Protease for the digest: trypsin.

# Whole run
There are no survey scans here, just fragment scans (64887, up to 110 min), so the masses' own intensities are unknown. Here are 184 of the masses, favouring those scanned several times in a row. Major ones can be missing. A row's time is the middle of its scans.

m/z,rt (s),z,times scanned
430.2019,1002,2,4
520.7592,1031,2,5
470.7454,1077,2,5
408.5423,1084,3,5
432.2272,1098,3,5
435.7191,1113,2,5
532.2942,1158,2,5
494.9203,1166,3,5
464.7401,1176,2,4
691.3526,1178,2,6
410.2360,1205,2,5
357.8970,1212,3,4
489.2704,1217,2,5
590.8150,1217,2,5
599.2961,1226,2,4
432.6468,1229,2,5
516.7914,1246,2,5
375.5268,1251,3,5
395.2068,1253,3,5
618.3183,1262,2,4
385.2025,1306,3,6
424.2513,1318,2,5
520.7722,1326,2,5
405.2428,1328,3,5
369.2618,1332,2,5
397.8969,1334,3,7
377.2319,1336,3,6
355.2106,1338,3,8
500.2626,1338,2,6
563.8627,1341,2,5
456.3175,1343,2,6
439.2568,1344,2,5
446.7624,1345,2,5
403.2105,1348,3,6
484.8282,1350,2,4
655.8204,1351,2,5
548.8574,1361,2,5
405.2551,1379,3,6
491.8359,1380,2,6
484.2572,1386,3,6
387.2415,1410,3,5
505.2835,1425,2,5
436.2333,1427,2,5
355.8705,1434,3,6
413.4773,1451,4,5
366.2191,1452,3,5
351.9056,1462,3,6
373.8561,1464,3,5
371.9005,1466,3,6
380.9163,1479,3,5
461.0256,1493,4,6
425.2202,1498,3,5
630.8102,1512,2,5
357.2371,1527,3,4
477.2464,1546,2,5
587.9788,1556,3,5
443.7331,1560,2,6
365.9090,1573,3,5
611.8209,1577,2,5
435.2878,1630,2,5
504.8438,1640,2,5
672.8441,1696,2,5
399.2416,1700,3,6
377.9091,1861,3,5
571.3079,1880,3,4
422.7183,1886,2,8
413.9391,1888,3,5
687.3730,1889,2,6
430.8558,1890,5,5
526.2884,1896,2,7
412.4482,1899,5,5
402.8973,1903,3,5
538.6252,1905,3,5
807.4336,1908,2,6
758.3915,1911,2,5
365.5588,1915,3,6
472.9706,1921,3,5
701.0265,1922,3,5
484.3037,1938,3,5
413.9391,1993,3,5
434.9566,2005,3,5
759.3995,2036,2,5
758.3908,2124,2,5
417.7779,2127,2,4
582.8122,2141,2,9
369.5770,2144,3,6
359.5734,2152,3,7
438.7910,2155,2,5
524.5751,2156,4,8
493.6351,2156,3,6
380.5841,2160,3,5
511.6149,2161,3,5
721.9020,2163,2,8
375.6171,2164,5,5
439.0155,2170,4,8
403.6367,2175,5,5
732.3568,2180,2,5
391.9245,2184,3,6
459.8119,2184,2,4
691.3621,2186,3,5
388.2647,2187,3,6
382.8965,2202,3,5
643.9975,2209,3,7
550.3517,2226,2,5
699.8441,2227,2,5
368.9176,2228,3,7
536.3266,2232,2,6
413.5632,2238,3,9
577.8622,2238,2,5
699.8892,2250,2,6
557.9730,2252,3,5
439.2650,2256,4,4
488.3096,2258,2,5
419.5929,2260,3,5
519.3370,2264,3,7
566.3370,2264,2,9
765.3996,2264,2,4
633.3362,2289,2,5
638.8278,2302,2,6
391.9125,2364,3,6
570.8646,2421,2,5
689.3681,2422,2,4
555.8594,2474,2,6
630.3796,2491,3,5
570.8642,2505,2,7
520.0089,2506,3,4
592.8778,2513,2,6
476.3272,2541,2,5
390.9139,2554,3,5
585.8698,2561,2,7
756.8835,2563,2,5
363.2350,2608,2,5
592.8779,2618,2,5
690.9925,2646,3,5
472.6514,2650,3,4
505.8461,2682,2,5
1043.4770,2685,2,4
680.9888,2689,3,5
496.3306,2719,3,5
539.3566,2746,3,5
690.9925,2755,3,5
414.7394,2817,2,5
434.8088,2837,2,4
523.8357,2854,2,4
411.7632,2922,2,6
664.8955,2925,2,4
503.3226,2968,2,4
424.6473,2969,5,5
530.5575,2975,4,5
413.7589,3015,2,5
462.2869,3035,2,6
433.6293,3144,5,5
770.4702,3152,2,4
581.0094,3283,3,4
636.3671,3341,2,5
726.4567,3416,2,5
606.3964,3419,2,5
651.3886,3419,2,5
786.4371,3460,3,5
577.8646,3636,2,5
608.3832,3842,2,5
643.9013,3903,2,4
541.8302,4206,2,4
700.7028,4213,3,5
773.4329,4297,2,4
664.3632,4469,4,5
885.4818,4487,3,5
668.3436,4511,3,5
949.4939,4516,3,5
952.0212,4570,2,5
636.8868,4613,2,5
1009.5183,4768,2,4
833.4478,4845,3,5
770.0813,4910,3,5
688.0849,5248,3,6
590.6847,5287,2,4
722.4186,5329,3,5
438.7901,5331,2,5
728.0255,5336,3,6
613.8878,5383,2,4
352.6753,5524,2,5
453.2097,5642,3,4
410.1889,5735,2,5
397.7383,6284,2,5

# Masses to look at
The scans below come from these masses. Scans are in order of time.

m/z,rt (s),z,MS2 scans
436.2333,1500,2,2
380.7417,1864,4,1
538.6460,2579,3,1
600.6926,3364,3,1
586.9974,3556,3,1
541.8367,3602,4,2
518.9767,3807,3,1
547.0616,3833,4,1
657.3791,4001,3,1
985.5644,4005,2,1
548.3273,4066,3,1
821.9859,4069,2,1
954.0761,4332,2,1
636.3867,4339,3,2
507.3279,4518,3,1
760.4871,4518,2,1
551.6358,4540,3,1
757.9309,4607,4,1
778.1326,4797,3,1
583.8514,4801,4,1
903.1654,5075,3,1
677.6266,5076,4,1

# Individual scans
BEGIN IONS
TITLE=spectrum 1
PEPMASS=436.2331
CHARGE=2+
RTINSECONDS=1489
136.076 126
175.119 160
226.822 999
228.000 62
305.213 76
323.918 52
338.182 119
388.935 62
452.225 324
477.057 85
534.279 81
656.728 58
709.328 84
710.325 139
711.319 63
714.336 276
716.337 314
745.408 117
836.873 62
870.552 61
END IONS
Possible sequences: no reliable match

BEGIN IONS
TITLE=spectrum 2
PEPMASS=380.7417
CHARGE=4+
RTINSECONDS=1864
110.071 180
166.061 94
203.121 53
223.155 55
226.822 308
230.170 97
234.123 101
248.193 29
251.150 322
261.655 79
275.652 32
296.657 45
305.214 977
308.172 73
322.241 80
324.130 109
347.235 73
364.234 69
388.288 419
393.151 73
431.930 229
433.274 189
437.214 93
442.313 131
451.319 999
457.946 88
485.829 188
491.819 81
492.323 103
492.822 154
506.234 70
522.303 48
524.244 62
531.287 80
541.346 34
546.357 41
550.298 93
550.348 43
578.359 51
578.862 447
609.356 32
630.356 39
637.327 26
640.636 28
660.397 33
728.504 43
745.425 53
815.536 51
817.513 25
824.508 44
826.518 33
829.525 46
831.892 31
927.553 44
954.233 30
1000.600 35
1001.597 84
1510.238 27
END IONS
Possible sequences:
1. LLHGESK[TMTpro]K[TMTpro] (0.99)
Fragment matches:
imm H	110.07
b5 2+	275.65
tag ion	305.21
int LHG	308.17
int HGE	324.13
b3	364.23
y6 3+	431.93
int LHGE	437.21
y2 2+	442.31
y1	451.32
y3 2+	485.83
a5	522.30
y4-H2O 2+	541.35
b5	550.30
y4 2+	550.35
y5 2+	578.86
b6	637.33

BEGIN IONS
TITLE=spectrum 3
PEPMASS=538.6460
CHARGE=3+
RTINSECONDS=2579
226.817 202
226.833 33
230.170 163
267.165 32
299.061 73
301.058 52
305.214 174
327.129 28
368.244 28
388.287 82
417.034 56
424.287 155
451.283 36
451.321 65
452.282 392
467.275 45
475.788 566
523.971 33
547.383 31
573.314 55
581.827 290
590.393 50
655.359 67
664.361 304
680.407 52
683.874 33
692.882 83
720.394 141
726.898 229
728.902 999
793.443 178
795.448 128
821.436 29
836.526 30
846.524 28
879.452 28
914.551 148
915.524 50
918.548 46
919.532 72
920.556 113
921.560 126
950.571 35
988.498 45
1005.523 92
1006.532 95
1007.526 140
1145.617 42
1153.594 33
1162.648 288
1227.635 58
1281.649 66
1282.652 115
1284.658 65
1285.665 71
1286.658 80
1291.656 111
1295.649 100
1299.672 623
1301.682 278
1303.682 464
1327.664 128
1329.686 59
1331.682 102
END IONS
Possible sequences:
1. [TMTpro]-FPDNTQK[TMTpro]R (0.99)
Fragment matches:
tag ion	305.21
int PDN	327.13
y3 2+	368.24
a1	424.29
b1	452.28
y5-NH3 2+	467.28
y5 2+	475.79
y7-NH3 2+	573.31
y7 2+	581.83
y2-NH3	590.39
b3	664.36
y4	836.53
b5	879.45
y5	950.57
y7-NH3	1145.62
y7	1162.65

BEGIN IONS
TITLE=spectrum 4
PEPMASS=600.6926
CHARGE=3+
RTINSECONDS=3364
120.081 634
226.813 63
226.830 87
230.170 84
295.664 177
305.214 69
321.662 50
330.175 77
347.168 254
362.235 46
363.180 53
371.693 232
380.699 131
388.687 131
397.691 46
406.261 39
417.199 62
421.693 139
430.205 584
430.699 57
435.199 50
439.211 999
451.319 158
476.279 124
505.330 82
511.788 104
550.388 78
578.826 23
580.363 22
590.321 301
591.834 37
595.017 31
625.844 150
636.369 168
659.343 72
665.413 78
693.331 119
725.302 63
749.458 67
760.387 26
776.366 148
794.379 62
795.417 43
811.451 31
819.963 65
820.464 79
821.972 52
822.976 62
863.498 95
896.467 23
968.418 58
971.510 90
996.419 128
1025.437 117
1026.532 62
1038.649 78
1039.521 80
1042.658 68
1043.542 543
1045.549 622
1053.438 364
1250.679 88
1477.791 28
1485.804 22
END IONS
Possible sequences:
1. [TMTpro]-RAFASANIDVK[TMTpro] (0.45)
2. something unlisted (0.55)
Fragment matches:
imm F	120.08
tag ion	305.21
y1	451.32
b7 2+	511.79
y2	550.39
prec-NH3 3+	595.02
b9 2+	625.84
y3	665.41
b5-NH3	820.46
b9	1250.68
Apparently also in the isolation window: [TMTpro]-TVMLNYR (2+), giving b2 505.33, b3 636.37, b4 749.46, y6 795.42, b5 863.50

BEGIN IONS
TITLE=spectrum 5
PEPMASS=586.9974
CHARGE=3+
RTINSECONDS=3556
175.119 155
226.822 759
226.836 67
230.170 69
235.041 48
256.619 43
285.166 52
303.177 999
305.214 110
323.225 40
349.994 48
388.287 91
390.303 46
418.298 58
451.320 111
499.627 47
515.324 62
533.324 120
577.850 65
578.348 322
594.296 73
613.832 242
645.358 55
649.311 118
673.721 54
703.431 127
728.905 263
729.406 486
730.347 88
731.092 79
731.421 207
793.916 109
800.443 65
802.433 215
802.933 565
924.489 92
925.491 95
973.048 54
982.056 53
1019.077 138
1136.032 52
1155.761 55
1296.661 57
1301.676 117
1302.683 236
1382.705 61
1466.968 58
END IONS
Possible sequences:
1. [TMTpro]-IDLGLGRAPGSDQR (0.90)
Fragment matches:
y1	175.12
y2-H2O	285.17
y2	303.18
tag ion	305.21
a1	390.30
b1	418.30
b7 2+	515.32
b2	533.32
y12 2+	613.83
b4	703.43
b12 2+	728.91
y7	730.35

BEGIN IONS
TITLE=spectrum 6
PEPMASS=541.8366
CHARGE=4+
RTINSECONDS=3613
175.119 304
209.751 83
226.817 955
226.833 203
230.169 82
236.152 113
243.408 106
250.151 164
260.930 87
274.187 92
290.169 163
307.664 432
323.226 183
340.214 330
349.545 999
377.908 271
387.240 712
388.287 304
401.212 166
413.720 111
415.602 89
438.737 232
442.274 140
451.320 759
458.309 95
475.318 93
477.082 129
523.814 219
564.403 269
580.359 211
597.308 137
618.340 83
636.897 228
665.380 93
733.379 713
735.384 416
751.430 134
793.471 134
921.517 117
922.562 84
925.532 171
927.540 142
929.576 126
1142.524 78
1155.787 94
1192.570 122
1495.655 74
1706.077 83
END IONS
Possible sequences:
1. [TMTpro]-GHDK[TMTpro]LLVNDLK[TMTpro] (0.98)
Fragment matches:
b2 2+	250.15
b3 2+	307.66
y3 2+	340.21
b4 3+	349.55
b5 3+	387.24
y1	451.32
b4 2+	523.81
y2	564.40
b5 2+	580.36
b6 2+	636.90
y4	793.47

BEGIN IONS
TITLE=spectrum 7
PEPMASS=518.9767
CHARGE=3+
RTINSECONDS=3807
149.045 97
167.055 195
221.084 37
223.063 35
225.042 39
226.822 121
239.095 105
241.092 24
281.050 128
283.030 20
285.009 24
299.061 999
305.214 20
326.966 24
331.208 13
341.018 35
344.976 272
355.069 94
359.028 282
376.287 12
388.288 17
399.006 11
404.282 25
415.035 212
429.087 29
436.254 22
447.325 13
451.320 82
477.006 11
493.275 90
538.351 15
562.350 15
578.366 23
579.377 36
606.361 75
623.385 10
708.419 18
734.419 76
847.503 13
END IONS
Possible sequences:
1. [TMTpro]-MGIQLEQK[TMTpro] (0.90)
Fragment matches:
tag ion	305.21
b1	436.25
y1	451.32
b2	493.28
y2-NH3	562.35
a3	578.37
y2	579.38
b3	606.36
y3	708.42
b4	734.42
b5	847.50

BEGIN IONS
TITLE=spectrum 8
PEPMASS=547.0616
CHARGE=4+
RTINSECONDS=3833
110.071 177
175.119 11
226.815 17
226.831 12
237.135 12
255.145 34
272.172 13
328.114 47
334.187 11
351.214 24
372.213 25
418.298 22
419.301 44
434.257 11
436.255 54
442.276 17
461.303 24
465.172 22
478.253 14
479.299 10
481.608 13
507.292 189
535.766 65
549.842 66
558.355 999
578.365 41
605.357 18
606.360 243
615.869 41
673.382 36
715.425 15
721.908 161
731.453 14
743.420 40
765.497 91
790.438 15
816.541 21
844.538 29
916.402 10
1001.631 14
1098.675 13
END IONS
Possible sequences:
1. [TMTpro]-MAVHPDDPPRPILGLPR (0.99)
Fragment matches:
imm H	110.07
y1	175.12
int VH	237.14
y2-NH3	255.15
y2	272.17
int PDD	328.11
int VHP	334.19
int PPR	351.21
b4 2+	372.21
b1	436.26
y4	442.28
y8 2+	461.30
int HPDD	465.17
b6 2+	478.25
a2	479.30
y13 3+	481.61
b2	507.29
b7 2+	535.77
y10-NH3 2+	549.84
y10 2+	558.36
a3	578.37
b3	606.36
y11 2+	615.87
y12 2+	673.38
a4	715.43
y13 2+	721.91
b4	743.42
y7	765.50
y14 2+	790.44
y9-NH3	1001.63
y10-NH3	1098.68

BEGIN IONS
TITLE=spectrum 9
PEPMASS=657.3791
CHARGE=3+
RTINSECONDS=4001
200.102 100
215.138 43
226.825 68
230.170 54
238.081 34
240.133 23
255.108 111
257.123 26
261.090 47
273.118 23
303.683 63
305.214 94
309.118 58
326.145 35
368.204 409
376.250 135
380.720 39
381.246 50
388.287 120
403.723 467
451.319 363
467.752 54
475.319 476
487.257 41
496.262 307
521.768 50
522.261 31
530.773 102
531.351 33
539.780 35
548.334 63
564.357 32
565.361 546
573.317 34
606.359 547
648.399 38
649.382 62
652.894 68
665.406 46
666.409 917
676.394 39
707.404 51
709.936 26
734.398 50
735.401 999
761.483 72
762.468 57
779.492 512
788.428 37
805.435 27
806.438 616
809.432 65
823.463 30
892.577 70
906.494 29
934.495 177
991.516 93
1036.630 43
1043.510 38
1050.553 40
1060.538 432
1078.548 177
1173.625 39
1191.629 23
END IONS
Possible sequences:
1. [TMTpro]-AVMEAQGSILTNK[TMTpro] (0.99)
Fragment matches:
int AQ	200.10
int LT	215.14
int QGS-H2O	255.11
int AQG	257.12
int ME	261.09
int QGS	273.12
tag ion	305.21
b1	376.25
y4-H2O 2+	381.25
y1	451.32
b2	475.32
y2-NH3	548.33
y2	565.36
b3	606.36
y3-H2O	648.40
y3-NH3	649.38
y3	666.41
a4	707.40
b4	735.40
y4-H2O	761.48
y4-NH3	762.47
y4	779.49
b5-H2O	788.43
b5	806.44
y5	892.58
b6	934.50
b7	991.52
y7	1036.63
a8	1050.55
b8-H2O	1060.54
b8	1078.55
b9-H2O	1173.63
b9	1191.63

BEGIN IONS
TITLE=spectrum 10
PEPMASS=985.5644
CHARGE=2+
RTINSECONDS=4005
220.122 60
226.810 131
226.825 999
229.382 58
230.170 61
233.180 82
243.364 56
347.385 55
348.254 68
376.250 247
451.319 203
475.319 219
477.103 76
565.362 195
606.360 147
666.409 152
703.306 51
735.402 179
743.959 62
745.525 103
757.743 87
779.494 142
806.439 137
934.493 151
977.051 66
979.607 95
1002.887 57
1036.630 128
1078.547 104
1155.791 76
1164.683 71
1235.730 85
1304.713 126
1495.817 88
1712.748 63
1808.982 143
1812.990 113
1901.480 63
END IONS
The same neutral mass as scan 9, in a different charge state and at about the same time. Recurring here: scan 9's b5, b6, b8, y1, y2, y3, y4 and y7.
Possible sequences:
1. [TMTpro]-AVMEAQGSILTNK[TMTpro] (0.99)
Fragment matches:
a1	348.25
b1	376.25
y1	451.32
b2	475.32
y2	565.36
b3	606.36
y3	666.41
b4	735.40
y4	779.49
b5	806.44
b6	934.49
prec-NH3 2+	977.05
y6	979.61
y7	1036.63
b8	1078.55
y8	1164.68
y9	1235.73
b10	1304.71
y11	1495.82

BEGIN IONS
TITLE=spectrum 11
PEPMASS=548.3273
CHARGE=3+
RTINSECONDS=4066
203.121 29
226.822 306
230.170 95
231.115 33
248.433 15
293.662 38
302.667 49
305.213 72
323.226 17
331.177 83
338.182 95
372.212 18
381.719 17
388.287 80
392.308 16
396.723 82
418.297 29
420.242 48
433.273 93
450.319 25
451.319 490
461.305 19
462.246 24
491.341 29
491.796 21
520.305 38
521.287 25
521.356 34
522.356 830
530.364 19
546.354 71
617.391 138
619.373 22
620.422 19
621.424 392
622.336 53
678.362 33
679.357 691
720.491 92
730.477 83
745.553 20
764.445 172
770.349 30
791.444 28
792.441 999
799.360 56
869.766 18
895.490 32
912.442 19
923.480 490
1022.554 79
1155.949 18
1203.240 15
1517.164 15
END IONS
Possible sequences:
1. [TMTpro]-DTTGLMVVAK[TMTpro] (0.99)
Fragment matches:
int MV-CO	203.12
int MV	231.12
tag ion	305.21
b1	420.24
y1	451.32
b2	521.29
y2	522.36
y3	621.42
b3	622.34
b4	679.36
y4	720.49
a5	764.45
b5	792.44
a6	895.49
b6	923.48
b7	1022.55
Apparently also in the isolation window: [TMTpro]-QLALISGTTDYR (3+), giving y2 338.18, b2 546.35, b3 617.39, b4 730.48, y7 799.36, y8 912.44

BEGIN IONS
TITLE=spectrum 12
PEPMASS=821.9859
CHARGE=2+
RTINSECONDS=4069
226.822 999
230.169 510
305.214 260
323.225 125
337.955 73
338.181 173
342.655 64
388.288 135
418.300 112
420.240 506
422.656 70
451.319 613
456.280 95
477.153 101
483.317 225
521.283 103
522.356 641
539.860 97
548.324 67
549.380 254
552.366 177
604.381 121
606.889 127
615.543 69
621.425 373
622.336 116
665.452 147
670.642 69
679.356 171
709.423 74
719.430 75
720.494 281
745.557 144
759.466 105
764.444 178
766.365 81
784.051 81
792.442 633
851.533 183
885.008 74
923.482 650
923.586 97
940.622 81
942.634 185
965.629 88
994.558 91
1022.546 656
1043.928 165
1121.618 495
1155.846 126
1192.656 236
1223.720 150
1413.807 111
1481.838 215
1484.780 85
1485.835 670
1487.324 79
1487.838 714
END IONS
Same neutral mass as scan 11, at another charge and at about the same time. The peaks in common include scan 11's b4, b5, b6, b7, y1, y2, y3 and y4.
Possible sequences:
1. [TMTpro]-DTTGLMVVAK[TMTpro] (0.99)
Fragment matches:
tag ion	305.21
b1	420.24
y1	451.32
b2	521.28
y2	522.36
y3	621.43
b3	622.34
b4	679.36
y4	720.49
a5	764.44
b5	792.44
y5	851.53
b6	923.48
a7	994.56
b7	1022.55
b8	1121.62
b9	1192.66

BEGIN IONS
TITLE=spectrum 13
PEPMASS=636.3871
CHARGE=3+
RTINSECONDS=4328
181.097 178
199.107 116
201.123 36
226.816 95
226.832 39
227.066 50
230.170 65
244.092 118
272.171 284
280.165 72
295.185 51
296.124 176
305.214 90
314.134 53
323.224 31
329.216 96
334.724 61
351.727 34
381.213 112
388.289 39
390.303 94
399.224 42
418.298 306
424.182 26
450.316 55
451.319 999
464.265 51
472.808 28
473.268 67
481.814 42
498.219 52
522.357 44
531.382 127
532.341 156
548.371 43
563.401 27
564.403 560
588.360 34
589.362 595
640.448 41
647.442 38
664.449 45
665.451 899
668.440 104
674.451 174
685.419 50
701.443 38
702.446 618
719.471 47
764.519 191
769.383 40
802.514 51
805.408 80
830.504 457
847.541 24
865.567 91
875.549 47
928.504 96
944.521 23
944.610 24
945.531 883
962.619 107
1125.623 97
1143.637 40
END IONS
Possible sequences:
1. [TMTpro]-INGLQDPTVTLK[TMTpro] (0.99)
Fragment matches:
int PT-H2O	181.10
int PT	199.11
int TV	201.12
int QD	244.09
int DPT-H2O	296.12
tag ion	305.21
int DPT	314.13
a1	390.30
int PTVT	399.22
b1	418.30
y1	451.32
y6-H2O 2+	472.81
y6 2+	481.81
b2	532.34
y2	564.40
b3	589.36
y3-H2O	647.44
y3	665.45
a4	674.45
b4-NH3	685.42
b4	702.45
y4	764.52
a5	802.51
b5	830.50
y5	865.57
b6-NH3	928.50
y6-H2O	944.61
b6	945.53
y6	962.62
b8-H2O	1125.62
b8	1143.64

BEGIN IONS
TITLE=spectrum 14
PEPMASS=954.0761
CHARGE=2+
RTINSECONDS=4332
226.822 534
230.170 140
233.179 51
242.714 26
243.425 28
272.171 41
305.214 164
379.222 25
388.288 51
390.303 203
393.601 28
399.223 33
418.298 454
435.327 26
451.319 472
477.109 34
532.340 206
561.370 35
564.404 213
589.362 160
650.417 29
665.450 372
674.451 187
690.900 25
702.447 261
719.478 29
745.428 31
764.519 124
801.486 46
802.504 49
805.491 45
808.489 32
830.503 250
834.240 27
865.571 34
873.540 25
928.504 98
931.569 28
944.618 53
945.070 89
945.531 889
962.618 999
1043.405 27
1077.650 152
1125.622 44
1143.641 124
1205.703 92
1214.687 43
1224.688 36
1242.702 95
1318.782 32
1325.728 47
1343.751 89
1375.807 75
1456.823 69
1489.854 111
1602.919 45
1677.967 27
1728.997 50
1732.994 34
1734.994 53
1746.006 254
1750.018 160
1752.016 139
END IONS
The same neutral mass as scan 13, in a different charge state and at about the same time. Shared peaks include scan 13's b6, b8, y1, y2, y3, y4, y5 and y6.
Possible sequences:
1. [TMTpro]-INGLQDPTVTLK[TMTpro] (0.99)
Fragment matches:
tag ion	305.21
a1	390.30
int PTVT	399.22
b1	418.30
y1	451.32
b2	532.34
a3	561.37
y2	564.40
b3	589.36
y3	665.45
a4	674.45
b4	702.45
y11 2+	745.43
y4	764.52
a5	802.50
b5	830.50
y5	865.57
b6-NH3	928.50
y6-H2O	944.62
prec-H2O 2+	945.07
b6	945.53
y6	962.62
y7	1077.65
b8-H2O	1125.62
b8	1143.64
y8	1205.70
b9-H2O	1224.69
b9	1242.70
y9	1318.78
b10-H2O	1325.73
b10	1343.75
y10	1375.81
b11	1456.82
y11	1489.85

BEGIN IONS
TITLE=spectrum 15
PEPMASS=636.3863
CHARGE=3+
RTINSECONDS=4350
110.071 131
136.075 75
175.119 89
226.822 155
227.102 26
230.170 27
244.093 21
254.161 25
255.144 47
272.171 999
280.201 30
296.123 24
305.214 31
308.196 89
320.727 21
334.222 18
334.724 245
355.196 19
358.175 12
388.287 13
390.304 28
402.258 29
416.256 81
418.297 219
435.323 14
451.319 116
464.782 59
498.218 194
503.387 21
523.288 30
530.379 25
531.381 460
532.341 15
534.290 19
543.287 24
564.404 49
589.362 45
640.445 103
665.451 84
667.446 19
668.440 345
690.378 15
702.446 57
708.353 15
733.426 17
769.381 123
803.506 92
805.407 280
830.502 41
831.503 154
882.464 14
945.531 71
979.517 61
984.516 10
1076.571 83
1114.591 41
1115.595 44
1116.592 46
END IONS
Same neutral mass as scan 14, in a different charge state and at about the same time. Recurring here: that scan's b2, b3, b4, b5, b6, y1, y2 and y3.
Possible sequences:
1. [TMTpro]-INGLQDPTVTLK[TMTpro] (0.90)
Fragment matches:
tag ion	305.21
a1	390.30
b1	418.30
y1	451.32
b2	532.34
y2	564.40
b3	589.36
y3	665.45
b4	702.45
b5	830.50
b6	945.53
Apparently also in the isolation window: [TMTpro]-LLHYPPIPEGVDPR (3+), giving y1 175.12, y2 272.17, b2 531.38, y5 543.29, b3 668.44, y7 769.38, b4 831.50, y8 882.46, y9 979.52, y10 1076.57

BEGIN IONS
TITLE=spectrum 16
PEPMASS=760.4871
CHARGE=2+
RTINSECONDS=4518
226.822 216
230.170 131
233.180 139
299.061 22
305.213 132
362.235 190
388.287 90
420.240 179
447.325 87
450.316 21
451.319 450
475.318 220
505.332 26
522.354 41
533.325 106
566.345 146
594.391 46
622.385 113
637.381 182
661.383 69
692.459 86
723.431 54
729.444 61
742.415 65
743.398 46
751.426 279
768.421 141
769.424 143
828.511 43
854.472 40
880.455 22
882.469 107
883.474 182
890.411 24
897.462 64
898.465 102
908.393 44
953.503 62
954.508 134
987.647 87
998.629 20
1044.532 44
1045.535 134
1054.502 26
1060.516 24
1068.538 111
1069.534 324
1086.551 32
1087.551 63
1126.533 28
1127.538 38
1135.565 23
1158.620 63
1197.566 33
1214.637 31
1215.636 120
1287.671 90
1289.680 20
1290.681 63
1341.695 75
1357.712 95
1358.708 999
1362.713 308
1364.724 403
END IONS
Possible sequences:
1. [TMTpro]-DIPVVGLAK[TMTpro] (0.90)
Fragment matches:
tag ion	305.21
b1	420.24
y1	451.32
a2	505.33
y2	522.35
b2	533.33
y4	692.46
b4	729.44
b5	828.51
y7	987.65
b7	998.63
Apparently also in the isolation window: [TMTpro]-GLFEMADK[TMTpro] (2+), giving b2 475.32, y2 566.35, b3 622.39, y3 637.38, b4 751.43, y4 768.42, b5 882.47, y5 897.46, b6 953.50, y6 1044.53, b7 1068.54

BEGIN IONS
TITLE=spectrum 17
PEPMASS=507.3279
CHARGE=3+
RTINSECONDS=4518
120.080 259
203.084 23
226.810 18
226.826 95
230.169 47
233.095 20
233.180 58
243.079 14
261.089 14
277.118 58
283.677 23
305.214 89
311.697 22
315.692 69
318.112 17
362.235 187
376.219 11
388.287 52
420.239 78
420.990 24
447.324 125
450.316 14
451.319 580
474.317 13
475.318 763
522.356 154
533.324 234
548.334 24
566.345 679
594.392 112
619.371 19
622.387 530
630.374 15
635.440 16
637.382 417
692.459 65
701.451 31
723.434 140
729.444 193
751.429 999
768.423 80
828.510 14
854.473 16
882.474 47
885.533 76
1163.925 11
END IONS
The same neutral mass as scan 16, at another charge and at about the same time. Recurring here: that scan's b1, b2, b4, b5, y1, y2 and y4.
Possible sequences:
1. [TMTpro]-DIPVVGLAK[TMTpro] (0.99)
Fragment matches:
tag ion	305.21
b1	420.24
y1	451.32
y2	522.36
b2	533.32
b3	630.37
y3	635.44
y4	692.46
a4	701.45
b4	729.44
b5	828.51
b6	885.53
Apparently also in the isolation window: [TMTpro]-GLFEMADK[TMTpro] (3+), giving b2 475.32, y2 566.35, b3 622.39, y3 637.38, b4 751.43, y4 768.42, b5 882.47

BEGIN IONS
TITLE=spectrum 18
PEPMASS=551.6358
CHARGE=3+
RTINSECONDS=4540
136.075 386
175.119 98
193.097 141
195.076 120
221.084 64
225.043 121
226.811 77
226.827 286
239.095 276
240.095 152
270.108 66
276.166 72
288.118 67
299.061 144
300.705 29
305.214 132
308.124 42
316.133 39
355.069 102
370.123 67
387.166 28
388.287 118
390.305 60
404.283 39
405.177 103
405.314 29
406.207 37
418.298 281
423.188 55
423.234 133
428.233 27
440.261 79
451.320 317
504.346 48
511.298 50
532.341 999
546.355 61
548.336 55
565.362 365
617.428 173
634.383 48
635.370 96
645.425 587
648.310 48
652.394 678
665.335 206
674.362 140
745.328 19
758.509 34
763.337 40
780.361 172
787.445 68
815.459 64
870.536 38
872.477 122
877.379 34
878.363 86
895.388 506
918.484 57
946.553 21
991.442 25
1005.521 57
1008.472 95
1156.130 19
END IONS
Possible sequences:
1. [TMTpro]-INLLDDNQFTR (0.99)
Fragment matches:
y1	175.12
y2	276.17
tag ion	305.21
a1	390.31
y3-NH3	406.21
b1	418.30
y3	423.23
a2	504.35
b2	532.34
a3	617.43
b3	645.43
y5-NH3	648.31
y5	665.34
b4	758.51
y6-NH3	763.34
y6	780.36
y7-H2O	877.38
y7-NH3	878.36
y7	895.39
y8-NH3	991.44
y8	1008.47

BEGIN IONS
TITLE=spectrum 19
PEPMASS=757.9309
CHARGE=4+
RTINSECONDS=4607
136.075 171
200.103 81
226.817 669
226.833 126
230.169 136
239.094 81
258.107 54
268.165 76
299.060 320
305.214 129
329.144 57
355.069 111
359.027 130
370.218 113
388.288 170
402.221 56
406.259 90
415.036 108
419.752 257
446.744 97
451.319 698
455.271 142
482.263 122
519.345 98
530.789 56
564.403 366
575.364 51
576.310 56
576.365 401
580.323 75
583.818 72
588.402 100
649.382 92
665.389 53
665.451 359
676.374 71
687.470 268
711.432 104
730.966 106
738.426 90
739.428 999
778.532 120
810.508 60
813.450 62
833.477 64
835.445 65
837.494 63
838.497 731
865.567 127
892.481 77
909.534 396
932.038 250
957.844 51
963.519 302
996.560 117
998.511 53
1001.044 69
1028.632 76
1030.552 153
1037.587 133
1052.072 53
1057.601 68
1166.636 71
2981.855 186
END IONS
Possible sequences:
1. [TMTpro]-TLGYVAQEGESEK[TMTpro]YSLTLK[TMTpro] (0.99)
Fragment matches:
imm Y	136.08
int AQ	200.10
int QE	258.11
tag ion	305.21
int AQE	329.14
b1	406.26
y1	451.32
b2	519.35
y2	564.40
b3	576.37
int SEK[TMTpro]	649.38
y3	665.45
a4	711.43
y7 2+	730.97
b4	739.43
y4	778.53
a5	810.51
b5	838.50
y5	865.57
b6	909.53
y11 2+	932.04
y12 2+	996.56
b13 2+	1001.04
y6	1028.63
b7	1037.59
y13-NH3 2+	1052.07
b8	1166.64

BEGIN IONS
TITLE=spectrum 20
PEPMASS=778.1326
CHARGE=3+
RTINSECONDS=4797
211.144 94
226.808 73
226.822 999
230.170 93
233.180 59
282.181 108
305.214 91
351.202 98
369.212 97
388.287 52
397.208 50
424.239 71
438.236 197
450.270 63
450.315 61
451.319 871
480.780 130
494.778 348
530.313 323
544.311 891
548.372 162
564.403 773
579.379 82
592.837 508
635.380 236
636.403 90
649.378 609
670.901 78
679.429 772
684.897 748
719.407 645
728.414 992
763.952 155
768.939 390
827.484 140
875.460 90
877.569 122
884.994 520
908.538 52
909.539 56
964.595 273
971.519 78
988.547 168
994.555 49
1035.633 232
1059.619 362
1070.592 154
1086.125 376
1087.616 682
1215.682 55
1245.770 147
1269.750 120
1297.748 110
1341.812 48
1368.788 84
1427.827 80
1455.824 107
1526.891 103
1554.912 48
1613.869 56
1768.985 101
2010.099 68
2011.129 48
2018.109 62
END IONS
Possible sequences:
1. [TMTpro]-NNRGELVPIASVVDIK[TMTpro] (0.99)
Fragment matches:
int PI	211.14
int PIA	282.18
tag ion	305.21
int PIAS	369.21
b5 2+	438.24
y1	451.32
b6 2+	494.78
b7 2+	544.31
y2	564.40
b8 2+	592.84
b9 2+	649.38
y3	679.43
b10 2+	684.90
b11-H2O 2+	719.41
b11 2+	728.41
b12-H2O 2+	768.94
b13 2+	827.48
b5	875.46
y5	877.57
b14 2+	884.99
y6	964.60
b6-NH3	971.52
b6	988.55
y7	1035.63
a7	1059.62
b7-NH3	1070.59
b7	1087.62
y9	1245.77
a9	1269.75
b9	1297.75
b10	1368.79
a11	1427.83
b11	1455.82
b14	1768.99

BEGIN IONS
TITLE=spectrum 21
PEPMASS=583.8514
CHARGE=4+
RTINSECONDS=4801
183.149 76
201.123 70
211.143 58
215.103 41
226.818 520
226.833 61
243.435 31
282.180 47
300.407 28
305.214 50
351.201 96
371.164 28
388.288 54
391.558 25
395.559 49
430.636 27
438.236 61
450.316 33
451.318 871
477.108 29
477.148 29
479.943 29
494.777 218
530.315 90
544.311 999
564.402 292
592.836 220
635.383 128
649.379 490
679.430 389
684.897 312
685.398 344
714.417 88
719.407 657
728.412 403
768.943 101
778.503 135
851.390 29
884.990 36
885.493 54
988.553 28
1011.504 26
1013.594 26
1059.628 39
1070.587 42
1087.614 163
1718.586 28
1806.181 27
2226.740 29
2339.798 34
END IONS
Same neutral mass as scan 20, in a different charge state and at about the same time. Shared peaks include that scan's b8 2+, b9 2+, b10 2+, b11 2+, b14 2+, y1, y2 and y3.
Possible sequences:
1. [TMTpro]-NNRGELVPIASVVDIK[TMTpro] (0.99)
Fragment matches:
int PI-CO	183.15
int PI	211.14
int VD	215.10
int PIA	282.18
tag ion	305.21
b5 2+	438.24
y1	451.32
b6 2+	494.78
b7 2+	544.31
y2	564.40
b8 2+	592.84
b9 2+	649.38
y3	679.43
b10 2+	684.90
b10 2+ iso1	685.40
b11-H2O 2+	719.41
b11 2+	728.41
b12-H2O 2+	768.94
y4	778.50
b14 2+	884.99
b14 2+ iso1	885.49
b6	988.55
b7-NH3	1070.59
b7	1087.61

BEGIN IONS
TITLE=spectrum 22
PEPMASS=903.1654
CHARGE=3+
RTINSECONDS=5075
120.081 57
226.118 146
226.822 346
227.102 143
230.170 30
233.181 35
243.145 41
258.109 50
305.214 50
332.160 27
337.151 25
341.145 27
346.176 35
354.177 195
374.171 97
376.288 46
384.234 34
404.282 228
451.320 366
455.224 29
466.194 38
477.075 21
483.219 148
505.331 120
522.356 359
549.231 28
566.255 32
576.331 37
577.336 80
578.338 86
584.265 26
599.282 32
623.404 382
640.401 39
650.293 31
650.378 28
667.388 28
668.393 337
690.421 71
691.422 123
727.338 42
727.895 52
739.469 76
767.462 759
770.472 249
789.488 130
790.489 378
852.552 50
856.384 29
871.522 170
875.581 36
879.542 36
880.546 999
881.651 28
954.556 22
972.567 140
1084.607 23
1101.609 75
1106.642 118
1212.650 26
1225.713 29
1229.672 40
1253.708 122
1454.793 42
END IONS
Possible sequences:
1. [TMTpro]-VTYVIPEFPQQETTFTAK[TMTpro] (0.99)
Fragment matches:
imm F	120.08
int PQ	226.12
int PE	227.10
int QE	258.11
tag ion	305.21
int PQQ	354.18
int PEF	374.17
a1	376.29
b1	404.28
y1	451.32
int PQQE	483.22
b2	505.33
y2	522.36
int PQQET	584.27
int PEFPQ	599.28
y3	623.40
a3	640.40
b3-H2O	650.38
b3	668.39
int PEFPQQ	727.34
y10 2+	727.90
a4	739.47
b4	767.46
y4	770.47
a5	852.55
y5	871.52
b5	880.55
y6-H2O	954.56
y6	972.57
y7	1101.61
b7	1106.64
y8-NH3	1212.65
a8	1225.71
y8	1229.67
b8	1253.71
y10	1454.79

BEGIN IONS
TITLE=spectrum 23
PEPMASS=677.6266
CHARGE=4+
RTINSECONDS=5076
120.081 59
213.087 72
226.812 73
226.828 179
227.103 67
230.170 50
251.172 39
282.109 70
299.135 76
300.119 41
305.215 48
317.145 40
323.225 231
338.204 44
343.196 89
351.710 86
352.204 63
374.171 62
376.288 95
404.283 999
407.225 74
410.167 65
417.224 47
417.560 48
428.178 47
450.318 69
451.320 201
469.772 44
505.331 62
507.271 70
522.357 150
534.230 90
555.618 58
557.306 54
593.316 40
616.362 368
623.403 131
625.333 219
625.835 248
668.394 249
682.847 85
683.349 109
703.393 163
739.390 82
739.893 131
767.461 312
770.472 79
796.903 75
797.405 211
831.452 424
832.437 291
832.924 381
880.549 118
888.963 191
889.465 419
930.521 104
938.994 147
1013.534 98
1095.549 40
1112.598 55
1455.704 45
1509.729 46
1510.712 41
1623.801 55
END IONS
Same neutral mass as scan 22, at another charge and at about the same time. The peaks in common include that scan's b2, b3, b4, b5, y1, y2, y3 and y4.
Possible sequences:
1. [TMTpro]-VTYVIPEFPQQETTFTAK[TMTpro] (0.99)
Fragment matches:
imm F	120.08
tag ion	305.22
int PEF	374.17
a1	376.29
b1	404.28
y1	451.32
b2	505.33
y2	522.36
y3	623.40
b3	668.39
b4	767.46
y4	770.47
b5	880.55

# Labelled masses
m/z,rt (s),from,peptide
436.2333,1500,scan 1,no label
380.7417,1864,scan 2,LLHGESK[TMTpro]K[TMTpro]
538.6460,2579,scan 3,[TMTpro]-FPDNTQK[TMTpro]R
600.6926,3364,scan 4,[TMTpro]-RAFASANIDVK[TMTpro] (only a guess)
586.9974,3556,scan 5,[TMTpro]-IDLGLGRAPGSDQR
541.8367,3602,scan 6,[TMTpro]-GHDK[TMTpro]LLVNDLK[TMTpro]
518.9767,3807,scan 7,[TMTpro]-MGIQLEQK[TMTpro]
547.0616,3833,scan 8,[TMTpro]-MAVHPDDPPRPILGLPR
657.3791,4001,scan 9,[TMTpro]-AVMEAQGSILTNK[TMTpro]
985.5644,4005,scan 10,[TMTpro]-AVMEAQGSILTNK[TMTpro]
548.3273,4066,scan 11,[TMTpro]-DTTGLMVVAK[TMTpro]
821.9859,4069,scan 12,[TMTpro]-DTTGLMVVAK[TMTpro]
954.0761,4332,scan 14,[TMTpro]-INGLQDPTVTLK[TMTpro]
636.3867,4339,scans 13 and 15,[TMTpro]-INGLQDPTVTLK[TMTpro]
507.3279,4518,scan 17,[TMTpro]-DIPVVGLAK[TMTpro]
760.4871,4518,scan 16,[TMTpro]-DIPVVGLAK[TMTpro]
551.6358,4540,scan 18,[TMTpro]-INLLDDNQFTR
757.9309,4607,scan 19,[TMTpro]-TLGYVAQEGESEK[TMTpro]YSLTLK[TMTpro]
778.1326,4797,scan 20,[TMTpro]-NNRGELVPIASVVDIK[TMTpro]
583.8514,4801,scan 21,[TMTpro]-NNRGELVPIASVVDIK[TMTpro]
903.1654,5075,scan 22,[TMTpro]-VTYVIPEFPQQETTFTAK[TMTpro]
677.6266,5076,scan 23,[TMTpro]-VTYVIPEFPQQETTFTAK[TMTpro]